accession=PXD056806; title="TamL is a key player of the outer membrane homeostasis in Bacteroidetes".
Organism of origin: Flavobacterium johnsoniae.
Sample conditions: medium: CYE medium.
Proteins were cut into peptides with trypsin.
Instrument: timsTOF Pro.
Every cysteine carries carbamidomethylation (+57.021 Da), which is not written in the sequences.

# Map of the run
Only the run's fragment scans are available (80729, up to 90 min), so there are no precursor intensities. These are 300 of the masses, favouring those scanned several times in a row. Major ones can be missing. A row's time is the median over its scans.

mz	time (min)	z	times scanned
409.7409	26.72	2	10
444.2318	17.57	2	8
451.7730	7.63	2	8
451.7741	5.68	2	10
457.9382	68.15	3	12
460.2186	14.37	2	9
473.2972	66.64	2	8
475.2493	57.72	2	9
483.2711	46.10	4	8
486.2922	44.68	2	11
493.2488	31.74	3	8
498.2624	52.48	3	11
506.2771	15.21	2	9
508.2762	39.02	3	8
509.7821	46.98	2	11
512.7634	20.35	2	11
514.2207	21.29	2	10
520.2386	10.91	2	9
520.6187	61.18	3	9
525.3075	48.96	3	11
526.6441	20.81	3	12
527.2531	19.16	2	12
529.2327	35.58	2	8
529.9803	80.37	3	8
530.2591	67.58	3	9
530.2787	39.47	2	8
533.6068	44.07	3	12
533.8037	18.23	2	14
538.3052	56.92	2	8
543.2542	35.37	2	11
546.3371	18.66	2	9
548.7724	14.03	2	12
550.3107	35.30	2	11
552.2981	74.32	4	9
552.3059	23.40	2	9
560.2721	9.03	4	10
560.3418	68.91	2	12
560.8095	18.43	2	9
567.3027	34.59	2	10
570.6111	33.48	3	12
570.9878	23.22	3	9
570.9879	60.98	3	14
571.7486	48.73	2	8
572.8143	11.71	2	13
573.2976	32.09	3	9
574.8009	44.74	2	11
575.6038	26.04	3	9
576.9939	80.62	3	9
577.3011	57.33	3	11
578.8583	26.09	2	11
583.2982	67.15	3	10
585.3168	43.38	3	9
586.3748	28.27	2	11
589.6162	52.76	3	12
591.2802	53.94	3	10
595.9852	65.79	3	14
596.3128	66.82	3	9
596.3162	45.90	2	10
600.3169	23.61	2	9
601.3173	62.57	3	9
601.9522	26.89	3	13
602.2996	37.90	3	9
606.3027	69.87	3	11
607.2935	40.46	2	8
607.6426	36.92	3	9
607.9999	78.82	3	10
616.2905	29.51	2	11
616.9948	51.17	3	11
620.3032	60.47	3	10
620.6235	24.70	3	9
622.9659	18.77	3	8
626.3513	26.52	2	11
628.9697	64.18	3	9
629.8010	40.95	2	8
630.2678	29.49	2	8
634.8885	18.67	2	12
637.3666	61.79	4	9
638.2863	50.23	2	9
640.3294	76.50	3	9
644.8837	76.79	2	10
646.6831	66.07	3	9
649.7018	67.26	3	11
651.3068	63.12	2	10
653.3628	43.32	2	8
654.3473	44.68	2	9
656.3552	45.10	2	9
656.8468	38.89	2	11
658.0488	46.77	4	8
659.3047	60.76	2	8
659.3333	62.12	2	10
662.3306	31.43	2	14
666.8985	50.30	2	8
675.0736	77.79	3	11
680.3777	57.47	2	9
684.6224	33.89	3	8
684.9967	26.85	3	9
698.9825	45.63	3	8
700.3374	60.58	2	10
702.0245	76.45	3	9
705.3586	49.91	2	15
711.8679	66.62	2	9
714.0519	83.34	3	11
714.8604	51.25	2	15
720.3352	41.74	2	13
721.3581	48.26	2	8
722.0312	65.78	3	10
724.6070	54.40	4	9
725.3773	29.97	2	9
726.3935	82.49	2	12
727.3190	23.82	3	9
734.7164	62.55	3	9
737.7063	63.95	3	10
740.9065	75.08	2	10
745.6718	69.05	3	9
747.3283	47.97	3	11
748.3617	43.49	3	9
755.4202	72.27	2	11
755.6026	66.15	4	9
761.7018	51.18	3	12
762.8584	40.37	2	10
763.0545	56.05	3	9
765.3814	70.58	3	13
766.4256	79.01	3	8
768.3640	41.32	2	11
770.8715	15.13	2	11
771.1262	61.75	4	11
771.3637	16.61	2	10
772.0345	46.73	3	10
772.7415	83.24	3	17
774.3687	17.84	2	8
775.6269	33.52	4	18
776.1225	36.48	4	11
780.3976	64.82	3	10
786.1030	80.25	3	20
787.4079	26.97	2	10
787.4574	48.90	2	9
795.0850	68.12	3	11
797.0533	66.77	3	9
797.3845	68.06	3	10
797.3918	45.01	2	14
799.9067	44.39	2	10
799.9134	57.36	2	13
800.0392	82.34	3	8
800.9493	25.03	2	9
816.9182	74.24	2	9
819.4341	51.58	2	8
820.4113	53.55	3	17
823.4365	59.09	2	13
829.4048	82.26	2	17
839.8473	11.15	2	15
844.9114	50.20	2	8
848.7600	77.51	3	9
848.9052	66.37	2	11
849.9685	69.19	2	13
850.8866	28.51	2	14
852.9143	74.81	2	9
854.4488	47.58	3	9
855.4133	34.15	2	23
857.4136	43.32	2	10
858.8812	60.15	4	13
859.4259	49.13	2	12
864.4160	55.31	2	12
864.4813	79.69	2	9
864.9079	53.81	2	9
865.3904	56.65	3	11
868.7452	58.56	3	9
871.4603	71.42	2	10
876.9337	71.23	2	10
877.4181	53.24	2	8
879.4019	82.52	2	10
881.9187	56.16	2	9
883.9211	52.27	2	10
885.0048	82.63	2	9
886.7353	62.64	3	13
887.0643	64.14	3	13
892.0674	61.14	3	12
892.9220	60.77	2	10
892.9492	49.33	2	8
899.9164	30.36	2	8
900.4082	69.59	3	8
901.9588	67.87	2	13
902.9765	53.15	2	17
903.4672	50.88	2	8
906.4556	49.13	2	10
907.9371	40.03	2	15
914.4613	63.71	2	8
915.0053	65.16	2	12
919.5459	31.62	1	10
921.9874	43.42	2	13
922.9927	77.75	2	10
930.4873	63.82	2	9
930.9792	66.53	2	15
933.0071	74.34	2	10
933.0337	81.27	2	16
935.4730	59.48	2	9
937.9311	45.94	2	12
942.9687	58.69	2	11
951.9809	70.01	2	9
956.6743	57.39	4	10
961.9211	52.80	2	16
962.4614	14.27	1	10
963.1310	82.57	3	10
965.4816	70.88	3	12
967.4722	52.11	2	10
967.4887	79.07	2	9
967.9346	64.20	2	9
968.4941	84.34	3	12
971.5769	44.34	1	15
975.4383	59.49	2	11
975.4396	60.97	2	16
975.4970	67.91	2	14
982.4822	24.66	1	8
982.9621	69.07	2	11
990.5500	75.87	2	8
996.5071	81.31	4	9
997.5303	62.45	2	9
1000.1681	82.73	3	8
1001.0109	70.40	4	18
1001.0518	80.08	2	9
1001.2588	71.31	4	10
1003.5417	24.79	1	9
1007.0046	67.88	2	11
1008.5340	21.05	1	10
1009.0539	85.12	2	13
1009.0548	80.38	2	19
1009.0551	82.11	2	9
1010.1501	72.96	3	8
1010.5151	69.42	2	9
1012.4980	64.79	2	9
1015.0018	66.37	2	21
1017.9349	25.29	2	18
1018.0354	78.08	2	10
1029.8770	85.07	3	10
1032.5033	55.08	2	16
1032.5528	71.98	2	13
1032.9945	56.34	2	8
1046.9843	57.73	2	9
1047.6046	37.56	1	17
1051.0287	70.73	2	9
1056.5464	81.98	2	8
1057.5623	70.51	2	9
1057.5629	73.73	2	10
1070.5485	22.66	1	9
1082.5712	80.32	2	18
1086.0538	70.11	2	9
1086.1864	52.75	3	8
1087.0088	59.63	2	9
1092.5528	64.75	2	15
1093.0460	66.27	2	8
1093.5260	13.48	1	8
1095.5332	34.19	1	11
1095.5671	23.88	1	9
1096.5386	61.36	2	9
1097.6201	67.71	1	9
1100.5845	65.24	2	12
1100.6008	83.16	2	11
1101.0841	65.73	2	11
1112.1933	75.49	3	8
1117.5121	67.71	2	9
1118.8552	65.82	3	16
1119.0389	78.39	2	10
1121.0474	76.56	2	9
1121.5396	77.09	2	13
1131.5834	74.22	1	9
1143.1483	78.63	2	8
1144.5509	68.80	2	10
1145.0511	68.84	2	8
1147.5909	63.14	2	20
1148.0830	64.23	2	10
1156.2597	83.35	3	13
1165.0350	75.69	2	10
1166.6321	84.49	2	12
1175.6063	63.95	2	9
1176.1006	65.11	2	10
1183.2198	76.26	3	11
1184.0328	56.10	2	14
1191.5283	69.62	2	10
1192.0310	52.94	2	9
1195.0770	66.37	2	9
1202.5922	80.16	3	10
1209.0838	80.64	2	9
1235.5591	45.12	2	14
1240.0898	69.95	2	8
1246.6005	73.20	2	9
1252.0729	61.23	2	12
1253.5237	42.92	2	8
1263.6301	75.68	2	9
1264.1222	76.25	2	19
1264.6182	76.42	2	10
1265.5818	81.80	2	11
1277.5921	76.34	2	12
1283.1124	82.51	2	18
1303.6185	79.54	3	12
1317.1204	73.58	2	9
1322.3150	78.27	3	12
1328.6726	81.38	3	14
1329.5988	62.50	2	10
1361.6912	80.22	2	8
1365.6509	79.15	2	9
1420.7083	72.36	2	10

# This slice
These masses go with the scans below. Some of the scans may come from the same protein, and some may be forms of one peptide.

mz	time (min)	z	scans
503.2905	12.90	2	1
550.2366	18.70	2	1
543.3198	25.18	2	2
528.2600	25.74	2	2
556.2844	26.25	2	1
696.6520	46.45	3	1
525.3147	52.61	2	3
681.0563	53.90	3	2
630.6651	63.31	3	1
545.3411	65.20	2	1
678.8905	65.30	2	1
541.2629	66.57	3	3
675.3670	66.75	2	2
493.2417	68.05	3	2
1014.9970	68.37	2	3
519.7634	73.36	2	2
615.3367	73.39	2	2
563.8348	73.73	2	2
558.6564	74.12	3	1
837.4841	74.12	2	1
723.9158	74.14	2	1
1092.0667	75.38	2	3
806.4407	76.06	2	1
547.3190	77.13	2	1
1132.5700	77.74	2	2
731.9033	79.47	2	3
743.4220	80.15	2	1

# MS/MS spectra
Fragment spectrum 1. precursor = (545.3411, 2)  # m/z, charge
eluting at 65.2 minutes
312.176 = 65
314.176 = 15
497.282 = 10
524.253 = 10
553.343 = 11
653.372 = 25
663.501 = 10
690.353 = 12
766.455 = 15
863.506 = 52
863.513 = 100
Ions assigned: 312.176 (y2), 653.372 (y5), 766.455 (y6), 863.513 (y7)
Ranking:
1. LLPLLLDHR (confident, 99%)
Protein: Male sterility C-terminal domain protein (Fjoh_3741, A5FDG4)

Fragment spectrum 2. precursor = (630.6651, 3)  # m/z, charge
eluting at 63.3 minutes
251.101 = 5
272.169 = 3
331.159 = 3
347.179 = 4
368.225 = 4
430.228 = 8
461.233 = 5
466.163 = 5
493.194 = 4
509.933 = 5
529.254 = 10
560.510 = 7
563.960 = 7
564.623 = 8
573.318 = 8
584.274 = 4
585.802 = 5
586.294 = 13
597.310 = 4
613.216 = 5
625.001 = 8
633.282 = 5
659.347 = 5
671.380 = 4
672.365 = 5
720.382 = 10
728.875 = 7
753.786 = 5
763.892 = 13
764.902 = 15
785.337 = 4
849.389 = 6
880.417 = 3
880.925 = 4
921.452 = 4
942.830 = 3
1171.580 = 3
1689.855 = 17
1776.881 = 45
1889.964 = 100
Ions assigned: 272.169 (y2), 573.318 (y5), 720.382 (y6), 763.892 (y13++), 1689.855 (y14), 1776.881 (y15), 585.802 (b10++), 368.225 (y3-NH3), 880.417 (y15-NH3++), 1889.964 (precursor), 880.925 (y15-NH3++ 13C)
Ranking:
1. LSYADDRVIHFGMIPR (probable, 90%)
Protein: Magnesium chelatase subunit I (SAMN05444388_10792, A0A1M5QNE8)

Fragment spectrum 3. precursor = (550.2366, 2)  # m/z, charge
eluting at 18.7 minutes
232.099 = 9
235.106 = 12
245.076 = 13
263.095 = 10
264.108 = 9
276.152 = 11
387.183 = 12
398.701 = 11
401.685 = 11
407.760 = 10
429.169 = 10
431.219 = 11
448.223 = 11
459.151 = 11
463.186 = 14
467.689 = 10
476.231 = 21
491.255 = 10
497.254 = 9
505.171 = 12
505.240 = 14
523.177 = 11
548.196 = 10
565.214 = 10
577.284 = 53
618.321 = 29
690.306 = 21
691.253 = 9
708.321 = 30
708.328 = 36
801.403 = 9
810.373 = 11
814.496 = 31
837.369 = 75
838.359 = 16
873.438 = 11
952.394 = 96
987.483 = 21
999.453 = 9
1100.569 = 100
Ions assigned: 276.152 (y2), 476.231 (y4), 577.284 (y5), 708.321 (y6), 837.369 (y7), 952.394 (y8), 523.177 (b4), 387.183 (y3-H2O), 690.306 (y6-H2O), 467.689 (y8-H2O++), 505.171 (b4-H2O), 235.106 (a2), 245.076 (internal-DE)
Ranking:
1. FDEMTAEEK (confident, 99%)
Protein: Aminopeptidase (SAMN05444388_101787, A0A1M6Q3V5)

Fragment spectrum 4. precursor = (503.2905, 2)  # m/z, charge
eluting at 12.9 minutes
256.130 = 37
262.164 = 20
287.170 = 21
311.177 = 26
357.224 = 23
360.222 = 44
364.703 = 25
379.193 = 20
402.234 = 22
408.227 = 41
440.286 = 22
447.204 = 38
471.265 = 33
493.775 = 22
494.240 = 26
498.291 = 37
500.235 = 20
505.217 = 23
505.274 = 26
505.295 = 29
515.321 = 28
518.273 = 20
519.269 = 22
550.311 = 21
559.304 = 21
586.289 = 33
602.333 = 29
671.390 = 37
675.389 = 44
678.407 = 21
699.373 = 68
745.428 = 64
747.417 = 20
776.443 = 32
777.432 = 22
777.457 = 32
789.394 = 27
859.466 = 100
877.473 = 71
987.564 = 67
Ions assigned: 360.222 (y3), 675.389 (y6), 776.443 (y7), 877.473 (y8), 402.234 (b4), 515.321 (b5), 745.428 (b7), 859.466 (b8), 498.291 (b5-NH3), 364.703 (b7-NH3++)
Ranking:
1. KTTALMVNK (confident, 99%)
Protein: Aminopeptidase (SAMN05444388_101787, A0A1M6Q3V5)

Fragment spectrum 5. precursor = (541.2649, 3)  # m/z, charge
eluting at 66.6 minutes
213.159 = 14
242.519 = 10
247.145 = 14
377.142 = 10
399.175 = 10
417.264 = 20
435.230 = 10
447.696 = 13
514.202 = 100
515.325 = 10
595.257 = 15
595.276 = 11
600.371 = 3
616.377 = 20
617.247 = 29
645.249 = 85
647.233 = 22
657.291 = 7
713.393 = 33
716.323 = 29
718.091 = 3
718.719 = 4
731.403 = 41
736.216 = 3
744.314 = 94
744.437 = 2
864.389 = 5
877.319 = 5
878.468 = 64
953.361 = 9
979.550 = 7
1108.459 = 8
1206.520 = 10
Ions assigned: 515.325 (y4), 616.377 (y5), 731.403 (y6), 878.468 (y7), 399.175 (b3), 514.202 (b4), 645.249 (b5), 744.314 (b6), 1206.520 (b10), 713.393 (y6-H2O), 595.257 (b10-NH3++), 617.247 (a5), 213.159 (internal-VI), 247.145 (internal-VF), 377.142 (internal-FND)
Ranking:
1. HFNDMVFDTVIQR (confident, 99%)
Protein: Chromosome partitioning protein (SAMN05444388_103185, A0A1M7DNX8)

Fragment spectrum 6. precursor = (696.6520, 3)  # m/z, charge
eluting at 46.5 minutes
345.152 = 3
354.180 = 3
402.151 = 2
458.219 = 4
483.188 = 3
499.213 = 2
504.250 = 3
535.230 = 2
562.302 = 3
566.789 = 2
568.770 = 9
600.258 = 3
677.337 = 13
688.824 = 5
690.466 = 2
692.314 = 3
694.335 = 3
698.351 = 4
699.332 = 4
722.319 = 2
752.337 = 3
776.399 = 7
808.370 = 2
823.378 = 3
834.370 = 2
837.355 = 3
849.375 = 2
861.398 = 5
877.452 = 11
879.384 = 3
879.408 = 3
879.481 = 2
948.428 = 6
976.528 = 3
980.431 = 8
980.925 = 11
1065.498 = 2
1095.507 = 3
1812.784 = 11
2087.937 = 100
Ions assigned: 562.302 (y5), 808.370 (y7), 879.408 (y8), 504.250 (y9++), 568.770 (y10++), 849.375 (y15++), 1812.784 (y16), 980.431 (y17++), 752.337 (b6), 823.378 (b7), 837.355 (b14++), 861.398 (y8-H2O), 2087.937 (precursor), 980.925 (y17++ 13C)
Ranking:
1. KFDEMTAEEKADMFNGPK (confident, 98%)
Protein: Aminopeptidase (SAMN05444388_101787, A0A1M6Q3V5)

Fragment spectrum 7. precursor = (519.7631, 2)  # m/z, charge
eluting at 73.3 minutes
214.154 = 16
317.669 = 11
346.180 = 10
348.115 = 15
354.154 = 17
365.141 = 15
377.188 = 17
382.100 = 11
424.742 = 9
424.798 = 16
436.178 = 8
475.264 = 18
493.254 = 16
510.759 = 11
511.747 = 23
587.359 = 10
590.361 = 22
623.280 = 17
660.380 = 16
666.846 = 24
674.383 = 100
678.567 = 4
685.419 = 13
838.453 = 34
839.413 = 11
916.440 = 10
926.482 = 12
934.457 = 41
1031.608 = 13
Ions assigned: nothing assigned
Ranking: no peptide assigned

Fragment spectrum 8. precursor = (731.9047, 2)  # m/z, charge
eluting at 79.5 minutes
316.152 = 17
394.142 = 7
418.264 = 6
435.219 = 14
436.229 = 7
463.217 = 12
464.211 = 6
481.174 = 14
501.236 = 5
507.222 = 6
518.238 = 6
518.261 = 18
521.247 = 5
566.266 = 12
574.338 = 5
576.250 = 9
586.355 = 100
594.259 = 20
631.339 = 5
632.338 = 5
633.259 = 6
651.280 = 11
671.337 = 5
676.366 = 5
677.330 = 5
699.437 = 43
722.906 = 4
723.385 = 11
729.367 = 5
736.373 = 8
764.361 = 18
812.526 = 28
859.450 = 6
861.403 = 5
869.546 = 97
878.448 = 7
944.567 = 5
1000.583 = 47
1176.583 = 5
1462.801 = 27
Ions assigned: 418.264 (y4), 586.355 (y6), 699.437 (y7), 812.526 (y8), 869.546 (y9), 1000.583 (y10), 574.338 (y11++), 316.152 (b3), 463.217 (b4), 594.259 (b5), 651.280 (b6), 764.361 (b7), 576.250 (b5-H2O), 633.259 (b6-H2O), 859.450 (b8-H2O), 566.266 (a5), 736.373 (a7), 722.906 (precursor-H2O++), 723.385 (precursor-NH3++), 1462.801 (precursor), 394.142 (internal-DFM), 481.174 (internal-SDFM)
Ranking:
1. LSDFMGIIPAITGK (confident, 99%)
Protein: Magnesium chelatase subunit I (SAMN05444388_10792, A0A1M5QNE8)

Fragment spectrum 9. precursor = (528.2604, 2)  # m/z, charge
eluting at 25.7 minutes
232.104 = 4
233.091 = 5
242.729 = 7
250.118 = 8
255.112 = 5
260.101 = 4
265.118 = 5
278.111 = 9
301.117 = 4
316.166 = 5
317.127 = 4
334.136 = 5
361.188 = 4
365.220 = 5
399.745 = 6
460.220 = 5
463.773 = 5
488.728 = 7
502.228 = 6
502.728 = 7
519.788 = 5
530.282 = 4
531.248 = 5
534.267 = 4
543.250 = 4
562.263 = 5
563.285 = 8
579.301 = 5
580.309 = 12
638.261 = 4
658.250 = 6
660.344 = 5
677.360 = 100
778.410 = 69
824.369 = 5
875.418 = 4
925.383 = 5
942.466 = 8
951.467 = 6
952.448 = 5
Ions assigned: 365.220 (y3), 580.309 (y5), 677.360 (y6), 778.410 (y7), 278.111 (b2), 563.285 (y5-NH3), 660.344 (y6-NH3), 260.101 (b2-H2O), 250.118 (a2), 265.118 (internal-YT), 460.220 (internal-PQSF)
Ranking:
1. NYTPQSFAK (confident, 99%)
Protein: Aminopeptidase (SAMN05444388_101787, A0A1M6Q3V5)

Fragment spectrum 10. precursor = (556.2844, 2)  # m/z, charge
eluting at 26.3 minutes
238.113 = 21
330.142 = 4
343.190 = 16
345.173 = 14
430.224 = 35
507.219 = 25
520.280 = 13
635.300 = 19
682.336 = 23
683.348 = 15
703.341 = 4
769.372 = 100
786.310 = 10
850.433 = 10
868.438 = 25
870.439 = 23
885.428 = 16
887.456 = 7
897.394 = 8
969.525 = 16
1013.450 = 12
Ions assigned: 682.336 (y6), 769.372 (y7), 868.438 (y8), 430.224 (b5), 850.433 (y8-H2O)
Ranking:
1. GSVVSYATEAK (probable, 90%)
Protein: CinA-like protein (Fjoh_4984, A5F9Y3)

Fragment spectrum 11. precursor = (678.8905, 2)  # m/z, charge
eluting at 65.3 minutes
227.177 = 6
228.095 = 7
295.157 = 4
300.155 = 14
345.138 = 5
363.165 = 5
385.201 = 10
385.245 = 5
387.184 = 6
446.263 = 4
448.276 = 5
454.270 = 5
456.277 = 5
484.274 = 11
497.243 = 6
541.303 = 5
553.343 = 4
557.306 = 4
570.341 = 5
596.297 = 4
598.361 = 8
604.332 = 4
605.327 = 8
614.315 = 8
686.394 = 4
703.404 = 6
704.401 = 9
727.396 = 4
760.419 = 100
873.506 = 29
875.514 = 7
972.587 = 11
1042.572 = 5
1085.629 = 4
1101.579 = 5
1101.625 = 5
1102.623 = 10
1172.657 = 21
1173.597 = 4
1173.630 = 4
Ions assigned: 446.263 (y4), 604.332 (y6), 703.404 (y7), 760.419 (y8), 873.506 (y9), 972.587 (y10), 1101.625 (y11), 1172.657 (y12), 385.201 (b4), 484.274 (b5), 300.155 (internal-AEV)
Ranking:
1. AIAEVLGVSAEGIK (confident, 99%)
Protein: DNA-binding transcriptional regulator, XRE-family HTH domain (SAMN05444388_101784, A0A1M5HBE0)

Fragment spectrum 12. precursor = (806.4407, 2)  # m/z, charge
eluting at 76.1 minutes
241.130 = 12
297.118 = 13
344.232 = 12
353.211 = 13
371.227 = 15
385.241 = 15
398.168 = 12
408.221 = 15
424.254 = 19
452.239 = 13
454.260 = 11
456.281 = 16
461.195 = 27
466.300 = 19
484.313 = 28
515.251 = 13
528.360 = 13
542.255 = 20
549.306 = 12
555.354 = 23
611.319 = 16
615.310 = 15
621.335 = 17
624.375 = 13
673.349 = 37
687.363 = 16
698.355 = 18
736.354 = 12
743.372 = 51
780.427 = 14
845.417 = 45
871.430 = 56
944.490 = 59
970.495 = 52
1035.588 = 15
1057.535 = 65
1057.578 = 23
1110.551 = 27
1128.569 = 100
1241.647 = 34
Ions assigned: 615.310 (y5), 743.372 (y7), 871.430 (y8), 970.495 (y9), 1057.535 (y10), 1128.569 (y11), 1241.647 (y12), 621.335 (y12++), 371.227 (b4), 484.313 (b5), 555.354 (b6), 1110.551 (y11-H2O), 466.300 (b5-H2O), 624.375 (b7-H2O), 385.241 (internal-ASLL)
Ranking:
1. VASLLASVQGASAYFK (probable, 90%)
Protein: CinA-like protein (Fjoh_4984, A5F9Y3)

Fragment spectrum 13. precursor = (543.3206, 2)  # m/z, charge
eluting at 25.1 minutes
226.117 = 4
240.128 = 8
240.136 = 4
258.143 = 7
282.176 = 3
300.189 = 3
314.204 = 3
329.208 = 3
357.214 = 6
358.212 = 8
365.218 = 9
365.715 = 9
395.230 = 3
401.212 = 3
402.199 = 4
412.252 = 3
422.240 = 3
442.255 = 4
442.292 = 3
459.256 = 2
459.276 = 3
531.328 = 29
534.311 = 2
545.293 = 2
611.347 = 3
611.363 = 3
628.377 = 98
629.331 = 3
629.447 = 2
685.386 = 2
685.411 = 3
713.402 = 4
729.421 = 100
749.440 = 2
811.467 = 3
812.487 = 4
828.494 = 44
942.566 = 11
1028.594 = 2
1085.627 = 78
Ions assigned: 531.328 (y4), 628.377 (y5), 729.421 (y6), 365.218 (y6++), 828.494 (y7), 1028.594 (y9), 258.143 (b3), 357.214 (b4), 401.212 (y3-NH3), 611.347 (y5-NH3), 811.467 (y7-NH3), 240.136 (b3-H2O), 534.311 (precursor-H2O++), 1085.627 (precursor), 300.189 (internal-SIV)
Ranking:
1. GSIVTPLKDR (confident, 99%)
Protein: Magnesium chelatase subunit I (SAMN05444388_10792, A0A1M5QNE8)

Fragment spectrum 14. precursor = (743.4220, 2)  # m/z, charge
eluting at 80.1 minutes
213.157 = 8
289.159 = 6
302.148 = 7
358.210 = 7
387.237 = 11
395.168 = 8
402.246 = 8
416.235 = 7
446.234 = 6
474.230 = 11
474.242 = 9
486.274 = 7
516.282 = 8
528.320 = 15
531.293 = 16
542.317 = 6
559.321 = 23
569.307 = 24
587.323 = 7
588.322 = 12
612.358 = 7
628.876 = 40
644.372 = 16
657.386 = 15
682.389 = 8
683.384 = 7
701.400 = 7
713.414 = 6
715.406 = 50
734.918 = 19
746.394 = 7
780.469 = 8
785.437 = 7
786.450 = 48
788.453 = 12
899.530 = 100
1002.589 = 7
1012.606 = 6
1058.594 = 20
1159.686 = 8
Ions assigned: 289.159 (y2), 402.246 (y3), 531.293 (y4), 644.372 (y5), 715.406 (y6), 786.450 (y7), 899.530 (y8), 1012.606 (y9), 1159.686 (y10), 628.876 (y11++), 657.386 (y12++), 474.230 (b5), 587.323 (b6), 569.307 (b6-H2O), 682.389 (b7-H2O), 559.321 (a6), 734.918 (precursor-NH3++), 302.148 (internal-GPF), 358.210 (internal-PFI)
Ranking:
1. ATGPFILAALELNR (confident, 99%)
Protein: Unsaturated rhamnogalacturonyl hydrolase (SAMN05444388_1075, A0A1M5QFC4)

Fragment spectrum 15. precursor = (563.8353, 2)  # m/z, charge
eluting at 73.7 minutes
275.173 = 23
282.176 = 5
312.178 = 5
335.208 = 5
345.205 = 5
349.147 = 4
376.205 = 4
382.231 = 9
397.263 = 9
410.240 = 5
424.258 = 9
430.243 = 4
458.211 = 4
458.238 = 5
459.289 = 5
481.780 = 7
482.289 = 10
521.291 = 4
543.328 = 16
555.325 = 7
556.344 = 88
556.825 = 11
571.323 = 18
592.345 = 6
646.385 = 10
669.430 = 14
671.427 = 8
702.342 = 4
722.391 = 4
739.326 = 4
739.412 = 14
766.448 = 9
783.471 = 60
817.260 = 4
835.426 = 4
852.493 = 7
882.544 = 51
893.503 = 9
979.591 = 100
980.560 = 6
Ions assigned: nothing assigned
Ranking: no peptide assigned

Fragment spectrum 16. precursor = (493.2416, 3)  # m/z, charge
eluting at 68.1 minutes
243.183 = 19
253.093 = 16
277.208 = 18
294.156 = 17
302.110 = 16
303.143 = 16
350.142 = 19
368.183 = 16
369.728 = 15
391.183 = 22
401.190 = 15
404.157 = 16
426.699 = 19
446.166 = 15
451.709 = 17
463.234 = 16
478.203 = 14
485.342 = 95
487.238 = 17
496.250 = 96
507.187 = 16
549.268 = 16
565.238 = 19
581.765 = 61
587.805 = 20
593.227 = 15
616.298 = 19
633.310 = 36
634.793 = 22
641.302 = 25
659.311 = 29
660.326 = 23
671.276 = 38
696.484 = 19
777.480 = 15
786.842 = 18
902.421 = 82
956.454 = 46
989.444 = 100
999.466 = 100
Ions assigned: 496.250 (y4), 659.311 (y5), 902.421 (y7), 451.709 (y7++), 989.444 (y8), 641.302 (y5-H2O), 487.238 (precursor-H2O+++), 350.142 (internal-PDH)
Ranking:
1. LIDFSGWYPDHK (probable, 90%)
Protein: Glycosyltransferase involved in cell wall bisynthesis (SAMN05444388_105266, A0A1M5P7M4)

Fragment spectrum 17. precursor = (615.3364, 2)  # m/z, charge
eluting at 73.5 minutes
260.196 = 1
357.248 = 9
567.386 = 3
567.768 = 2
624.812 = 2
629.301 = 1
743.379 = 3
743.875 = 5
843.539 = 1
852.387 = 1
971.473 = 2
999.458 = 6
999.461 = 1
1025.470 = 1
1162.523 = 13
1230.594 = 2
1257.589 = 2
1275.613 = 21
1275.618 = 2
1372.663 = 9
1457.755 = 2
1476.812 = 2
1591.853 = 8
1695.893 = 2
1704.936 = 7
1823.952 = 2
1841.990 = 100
Ions assigned: nothing assigned
Ranking: no confident match
Several fragments fit a peptide of similar m/z: HLDDRNTFYLPIPLK [z=3] - 260.196 (y2), 357.248 (y3), 567.386 (y5), 843.539 (y7), 999.461 (b8), 1162.523 (b9), 1275.613 (b10), 1372.663 (b11), 1476.812 (y12), 1591.853 (y13), 1695.893 (b14), 1704.936 (y14)

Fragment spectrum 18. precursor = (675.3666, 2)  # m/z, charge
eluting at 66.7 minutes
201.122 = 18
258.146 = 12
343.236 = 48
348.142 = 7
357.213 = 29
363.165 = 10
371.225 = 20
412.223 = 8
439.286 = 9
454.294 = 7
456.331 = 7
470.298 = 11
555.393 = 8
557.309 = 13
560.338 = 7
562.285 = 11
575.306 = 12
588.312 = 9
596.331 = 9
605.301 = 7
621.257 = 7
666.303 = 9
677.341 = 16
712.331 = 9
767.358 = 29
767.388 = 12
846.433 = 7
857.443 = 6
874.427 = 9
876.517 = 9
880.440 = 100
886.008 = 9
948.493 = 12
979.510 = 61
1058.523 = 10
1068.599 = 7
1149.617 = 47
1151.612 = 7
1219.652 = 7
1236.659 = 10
Ions assigned: 666.303 (y5), 767.358 (y6), 880.440 (y7), 979.510 (y8), 1149.617 (y10), 575.306 (y10++), 1236.659 (y11), 201.122 (b2), 258.146 (b3), 371.225 (b4), 470.298 (b5), 343.236 (a4), 357.213 (internal-SGLV), 363.165 (internal-TFN)
Ranking:
1. ISGLVITFNEEK (confident, 99%)
Protein: Glycosyltransferase involved in cell wall bisynthesis (SAMN05444388_105266, A0A1M5P7M4)

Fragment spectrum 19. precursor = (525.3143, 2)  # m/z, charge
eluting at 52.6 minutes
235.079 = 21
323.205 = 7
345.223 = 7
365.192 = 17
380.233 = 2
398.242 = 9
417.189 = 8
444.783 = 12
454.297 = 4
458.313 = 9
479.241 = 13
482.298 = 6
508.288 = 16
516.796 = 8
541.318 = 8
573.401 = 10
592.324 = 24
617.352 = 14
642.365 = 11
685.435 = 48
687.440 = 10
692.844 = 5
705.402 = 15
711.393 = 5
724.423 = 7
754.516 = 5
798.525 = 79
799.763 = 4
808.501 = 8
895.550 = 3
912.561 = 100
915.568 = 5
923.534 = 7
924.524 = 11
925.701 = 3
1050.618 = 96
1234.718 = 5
Ions assigned: 345.223 (y3), 458.313 (y4), 685.435 (y6), 798.525 (y7), 912.561 (y8), 365.192 (b3), 479.241 (b4), 592.324 (b5), 705.402 (b6), 895.550 (y8-NH3), 235.079 (b2-NH3), 516.796 (precursor-NH3++), 398.242 (internal-NLLG)
Ranking:
1. HNINLLGLR (confident, 99%)
Protein: Magnesium chelatase subunit I (SAMN05444388_10792, A0A1M5QNE8)

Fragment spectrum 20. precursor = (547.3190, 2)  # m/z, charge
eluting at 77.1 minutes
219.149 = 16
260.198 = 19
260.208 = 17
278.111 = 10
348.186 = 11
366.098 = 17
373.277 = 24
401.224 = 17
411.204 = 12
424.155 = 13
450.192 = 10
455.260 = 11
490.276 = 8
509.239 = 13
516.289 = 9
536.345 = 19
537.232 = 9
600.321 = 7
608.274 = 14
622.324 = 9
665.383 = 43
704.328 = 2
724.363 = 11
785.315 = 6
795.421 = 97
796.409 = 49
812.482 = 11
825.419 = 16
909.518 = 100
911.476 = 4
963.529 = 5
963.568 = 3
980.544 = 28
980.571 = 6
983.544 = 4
Ions assigned: 260.198 (y2), 373.277 (y3), 536.345 (y4), 665.383 (y5), 909.518 (y7), 455.260 (y7++), 980.544 (y8), 963.529 (y8-NH3), 424.155 (internal-MEY)
Ranking:
1. IAIMEYLLK (confident, 99%)
Protein: Transcriptional regulator, ArsR family (Fjoh_4418, A5FBK2)

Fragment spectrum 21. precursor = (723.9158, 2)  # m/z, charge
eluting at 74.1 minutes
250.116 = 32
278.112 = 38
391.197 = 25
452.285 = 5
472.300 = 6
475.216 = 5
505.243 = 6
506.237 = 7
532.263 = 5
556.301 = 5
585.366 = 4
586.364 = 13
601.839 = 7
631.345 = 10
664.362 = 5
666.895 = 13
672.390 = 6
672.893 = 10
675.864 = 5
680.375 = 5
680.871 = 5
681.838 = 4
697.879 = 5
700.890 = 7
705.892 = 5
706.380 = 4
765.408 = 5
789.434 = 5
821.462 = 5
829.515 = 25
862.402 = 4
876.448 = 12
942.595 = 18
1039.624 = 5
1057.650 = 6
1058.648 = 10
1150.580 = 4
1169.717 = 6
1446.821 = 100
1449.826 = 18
Ions assigned: 829.515 (y7), 942.595 (y8), 1169.717 (y10), 585.366 (y10++), 666.895 (y11++), 278.112 (b2), 391.197 (b3), 505.243 (b4), 1039.624 (y9-NH3), 250.116 (a2), 1446.821 (precursor)
Ranking:
1. NYINLAQEIIKK (likely, 75%)
Protein: Chromosome partitioning protein (SAMN05444388_103185, A0A1M7DNX8), if the peptide is right

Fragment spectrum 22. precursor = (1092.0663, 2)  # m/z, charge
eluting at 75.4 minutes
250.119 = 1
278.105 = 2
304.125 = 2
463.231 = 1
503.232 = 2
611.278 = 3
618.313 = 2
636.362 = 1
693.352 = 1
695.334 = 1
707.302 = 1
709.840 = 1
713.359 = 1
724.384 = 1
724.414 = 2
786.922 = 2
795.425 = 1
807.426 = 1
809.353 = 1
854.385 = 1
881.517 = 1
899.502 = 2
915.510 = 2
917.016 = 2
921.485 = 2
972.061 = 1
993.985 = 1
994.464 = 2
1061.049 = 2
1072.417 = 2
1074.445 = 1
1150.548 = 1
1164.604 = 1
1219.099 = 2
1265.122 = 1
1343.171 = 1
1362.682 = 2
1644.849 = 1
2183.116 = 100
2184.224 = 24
Ions assigned: 636.362 (y5), 1150.548 (y9), 786.922 (y13++), 611.278 (b5), 2183.116 (precursor)
Ranking:
1. AYNYVIVPIHDFDQVVYK (possible, 60%)
Protein: Uncharacterized protein (BKM63_00690, A0A1J7BYR1), if the peptide is right

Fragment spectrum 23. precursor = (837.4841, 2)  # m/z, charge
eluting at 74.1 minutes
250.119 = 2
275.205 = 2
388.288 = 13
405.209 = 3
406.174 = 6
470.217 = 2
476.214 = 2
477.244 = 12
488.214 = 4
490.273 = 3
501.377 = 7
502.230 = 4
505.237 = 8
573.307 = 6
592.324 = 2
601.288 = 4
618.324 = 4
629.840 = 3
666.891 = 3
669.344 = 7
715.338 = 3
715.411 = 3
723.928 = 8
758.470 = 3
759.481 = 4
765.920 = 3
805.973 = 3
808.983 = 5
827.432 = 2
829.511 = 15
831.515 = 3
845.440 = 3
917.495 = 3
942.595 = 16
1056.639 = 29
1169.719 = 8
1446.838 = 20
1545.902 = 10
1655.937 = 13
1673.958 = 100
Ions assigned: 275.205 (y2), 388.288 (y3), 501.377 (y4), 758.470 (y6), 829.511 (y7), 942.595 (y8), 1056.639 (y9), 1169.719 (y10), 666.891 (y11++), 1446.838 (y12), 723.928 (y12++), 1545.902 (y13), 808.983 (y14++), 505.237 (b5), 618.324 (b6), 845.440 (b8), 715.411 (y12-NH3++), 488.214 (b5-NH3), 601.288 (b6-NH3), 715.338 (b7-NH3), 827.432 (b8-H2O), 477.244 (a5), 1673.958 (precursor)
Ranking:
1. GAVNYINLAQEIIKK (confident, 99%)
Protein: Chromosome partitioning protein (SAMN05444388_103185, A0A1M7DNX8)

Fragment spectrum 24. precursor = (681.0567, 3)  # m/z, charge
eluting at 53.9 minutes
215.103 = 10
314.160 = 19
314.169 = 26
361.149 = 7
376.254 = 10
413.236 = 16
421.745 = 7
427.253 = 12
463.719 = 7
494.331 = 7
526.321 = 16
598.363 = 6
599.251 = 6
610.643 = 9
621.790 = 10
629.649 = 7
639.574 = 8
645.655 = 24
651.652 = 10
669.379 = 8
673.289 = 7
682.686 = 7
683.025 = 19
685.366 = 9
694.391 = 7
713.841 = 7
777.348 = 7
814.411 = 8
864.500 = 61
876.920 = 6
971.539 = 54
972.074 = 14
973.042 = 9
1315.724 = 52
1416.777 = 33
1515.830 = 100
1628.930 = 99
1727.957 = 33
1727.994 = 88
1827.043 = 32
Ions assigned: 376.254 (y3), 1315.724 (y13), 1416.777 (y14), 1515.830 (y15), 1628.930 (y16), 1727.994 (y17), 864.500 (y17++), 1827.043 (y18), 971.539 (y19++), 215.103 (b2), 314.169 (b3), 413.236 (b4), 526.321 (b5), 427.253 (internal-DVVI)
Ranking:
1. VDVVIVTGGLGPTKDDVTKK (probable, 90%)
Protein: CinA-like protein (Fjoh_4984, A5F9Y3)

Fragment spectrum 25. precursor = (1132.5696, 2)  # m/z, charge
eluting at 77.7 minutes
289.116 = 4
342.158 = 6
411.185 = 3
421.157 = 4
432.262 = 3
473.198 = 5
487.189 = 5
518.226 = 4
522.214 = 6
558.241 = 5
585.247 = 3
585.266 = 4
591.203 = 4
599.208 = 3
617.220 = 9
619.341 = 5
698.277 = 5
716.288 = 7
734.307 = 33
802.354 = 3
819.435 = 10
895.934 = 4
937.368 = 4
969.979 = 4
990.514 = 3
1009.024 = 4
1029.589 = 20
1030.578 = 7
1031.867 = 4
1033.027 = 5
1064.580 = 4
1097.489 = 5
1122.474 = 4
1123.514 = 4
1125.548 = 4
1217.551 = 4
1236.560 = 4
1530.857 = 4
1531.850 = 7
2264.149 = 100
Ions assigned: 619.341 (y5), 819.435 (y7), 1029.589 (y9), 1530.857 (y13), 734.307 (b7), 1122.474 (b10), 585.247 (b6-H2O), 716.288 (b7-H2O), 1217.551 (b11-H2O), 2264.149 (precursor), 1531.850 (y13 13C)
Ranking:
1. GTEVSEMPQYIPISLTEIEK (probable, 90%)
Protein: DNA-binding response regulator, NarL/FixJ family, contains REC and HTH domains (SAMN05444388_10916, A0A1M6P7Q0)

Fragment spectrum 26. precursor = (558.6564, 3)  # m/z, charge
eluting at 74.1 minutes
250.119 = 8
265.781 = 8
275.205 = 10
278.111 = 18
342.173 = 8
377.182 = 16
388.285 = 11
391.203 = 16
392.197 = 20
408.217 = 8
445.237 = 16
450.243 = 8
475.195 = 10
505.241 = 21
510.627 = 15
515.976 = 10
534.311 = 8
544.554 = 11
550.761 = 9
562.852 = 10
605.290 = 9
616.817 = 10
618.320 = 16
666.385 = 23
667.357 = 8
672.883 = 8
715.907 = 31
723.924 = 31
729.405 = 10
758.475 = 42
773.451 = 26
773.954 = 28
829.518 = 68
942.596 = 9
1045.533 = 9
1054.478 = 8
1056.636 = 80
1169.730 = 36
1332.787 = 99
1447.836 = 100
The same neutral mass as scan 23, at another charge and at about the same time. Shared peaks include scan 23's y2, y3, y6, y7, y8, y9, y10 and y12++.
Ions assigned: 275.205 (y2), 388.285 (y3), 758.475 (y6), 829.518 (y7), 942.596 (y8), 1056.636 (y9), 1169.730 (y10), 1332.787 (y11), 723.924 (y12++), 773.451 (y13++), 342.173 (b4), 505.241 (b5), 618.320 (b6), 250.119 (internal-NY-CO), 278.111 (internal-NY), 377.182 (internal-VNY), 773.954 (y13++ 13C)
Ranking:
1. GAVNYINLAQEIIKK (confident, 99%)
Protein: Chromosome partitioning protein (SAMN05444388_103185, A0A1M7DNX8)

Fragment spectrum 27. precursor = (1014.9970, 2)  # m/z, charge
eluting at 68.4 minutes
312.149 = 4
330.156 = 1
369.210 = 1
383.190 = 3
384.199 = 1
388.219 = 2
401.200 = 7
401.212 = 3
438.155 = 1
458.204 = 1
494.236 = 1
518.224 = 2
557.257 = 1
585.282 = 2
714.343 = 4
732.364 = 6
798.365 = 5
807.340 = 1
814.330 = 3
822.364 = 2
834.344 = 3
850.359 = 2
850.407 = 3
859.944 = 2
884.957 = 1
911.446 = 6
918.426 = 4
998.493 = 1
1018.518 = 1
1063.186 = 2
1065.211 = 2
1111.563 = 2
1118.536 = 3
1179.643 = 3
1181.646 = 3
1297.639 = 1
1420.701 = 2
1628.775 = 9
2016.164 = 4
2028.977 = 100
Ions assigned: 798.365 (y7), 911.446 (y8), 1111.563 (y10), 1297.639 (y12), 1628.775 (y15), 850.407 (y16++), 401.200 (b4), 585.282 (b6), 732.364 (b7), 918.426 (b9), 1118.536 (b11), 388.219 (y4-H2O), 383.190 (b4-H2O), 714.343 (b7-H2O), 2028.977 (precursor), 518.224 (internal-PSFGE)
Ranking:
1. LSEAPSFGESIINYDATSK (probable, 90%)
Protein: Chromosome partitioning protein (SAMN05444388_103185, A0A1M7DNX8)

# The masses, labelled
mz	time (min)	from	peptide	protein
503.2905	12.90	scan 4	KTTALMVNK	Aminopeptidase (A0A1M6Q3V5)
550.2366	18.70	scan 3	FDEMTAEEK	Aminopeptidase (A0A1M6Q3V5)
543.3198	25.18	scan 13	GSIVTPLKDR	Magnesium chelatase subunit I (A0A1M5QNE8)
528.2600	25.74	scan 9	NYTPQSFAK	Aminopeptidase (A0A1M6Q3V5)
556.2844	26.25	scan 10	GSVVSYATEAK	Fjoh_4984
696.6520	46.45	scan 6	KFDEMTAEEKADMFNGPK	Aminopeptidase (A0A1M6Q3V5)
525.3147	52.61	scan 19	HNINLLGLR	Magnesium chelatase subunit I (A0A1M5QNE8)
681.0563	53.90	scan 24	VDVVIVTGGLGPTKDDVTKK	Fjoh_4984
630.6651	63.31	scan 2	LSYADDRVIHFGMIPR	Magnesium chelatase subunit I (A0A1M5QNE8)
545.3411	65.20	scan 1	LLPLLLDHR	Male sterility C-terminal domain protein (A5FDG4)
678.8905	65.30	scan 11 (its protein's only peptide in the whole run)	AIAEVLGVSAEGIK	DNA-binding transcriptional regulator, XRE-family HTH domain (A0A1M5HBE0) (rests on one peptide)
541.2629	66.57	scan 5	HFNDMVFDTVIQR	Chromosome partitioning protein (A0A1M7DNX8)
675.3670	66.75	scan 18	ISGLVITFNEEK	Glycosyltransferase involved in cell wall bisynthesis (A0A1M5P7M4)
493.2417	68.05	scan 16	LIDFSGWYPDHK	Glycosyltransferase involved in cell wall bisynthesis (A0A1M5P7M4)
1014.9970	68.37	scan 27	LSEAPSFGESIINYDATSK	Chromosome partitioning protein (A0A1M7DNX8)
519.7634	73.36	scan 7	unassigned	-
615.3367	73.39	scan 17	unassigned	-
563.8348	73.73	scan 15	unassigned	-
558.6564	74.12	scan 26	GAVNYINLAQEIIKK	Chromosome partitioning protein (A0A1M7DNX8)
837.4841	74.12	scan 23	GAVNYINLAQEIIKK	Chromosome partitioning protein (A0A1M7DNX8)
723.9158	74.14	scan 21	NYINLAQEIIKK (uncertain)	Chromosome partitioning protein (A0A1M7DNX8), if the peptide is right
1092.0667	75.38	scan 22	AYNYVIVPIHDFDQVVYK (uncertain)	Uncharacterized protein (A0A1J7BYR1), if the peptide is right
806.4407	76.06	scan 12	VASLLASVQGASAYFK	Fjoh_4984
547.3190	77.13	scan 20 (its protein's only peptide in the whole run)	IAIMEYLLK	Transcriptional regulator, ArsR family (A5FBK2) (rests on one peptide)
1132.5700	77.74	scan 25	GTEVSEMPQYIPISLTEIEK	DNA-binding response regulator, NarL/FixJ family, contains REC and HTH domains (A0A1M6P7Q0)
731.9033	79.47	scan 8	LSDFMGIIPAITGK	Magnesium chelatase subunit I (A0A1M5QNE8)
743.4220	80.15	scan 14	ATGPFILAALELNR	Unsaturated rhamnogalacturonyl hydrolase (A0A1M5QFC4)

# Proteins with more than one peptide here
- Scans 2, 8, 13 and 19: 4 peptides of Magnesium chelatase subunit I (SAMN05444388_10792, A0A1M5QNE8). These scans cover residues 63-71, 160-175, 234-243 and 338-351 of its 487 residues.
- Scans 3, 4, 6 and 9: 4 peptides of Aminopeptidase (SAMN05444388_101787, A0A1M6Q3V5). These scans cover residues 202-210, 294-311 and 377-385 of its 398 residues.
- Scans 5, 23, 26 and 27: 3 peptides of Chromosome partitioning protein (SAMN05444388_103185, A0A1M7DNX8). These scans cover residues 203-215 and 219-252 of its 255 residues. Scan 21 may belong here too.
- Scans 10, 12 and 24: 3 peptides of CinA-like protein (Fjoh_4984, A5F9Y3). These scans cover residues 60-79 and 287-313 of its 417 residues.
- Scans 16 and 18: 2 peptides of Glycosyltransferase involved in cell wall bisynthesis (SAMN05444388_105266, A0A1M5P7M4). These scans cover residues 3-14 and 118-129 of its 249 residues.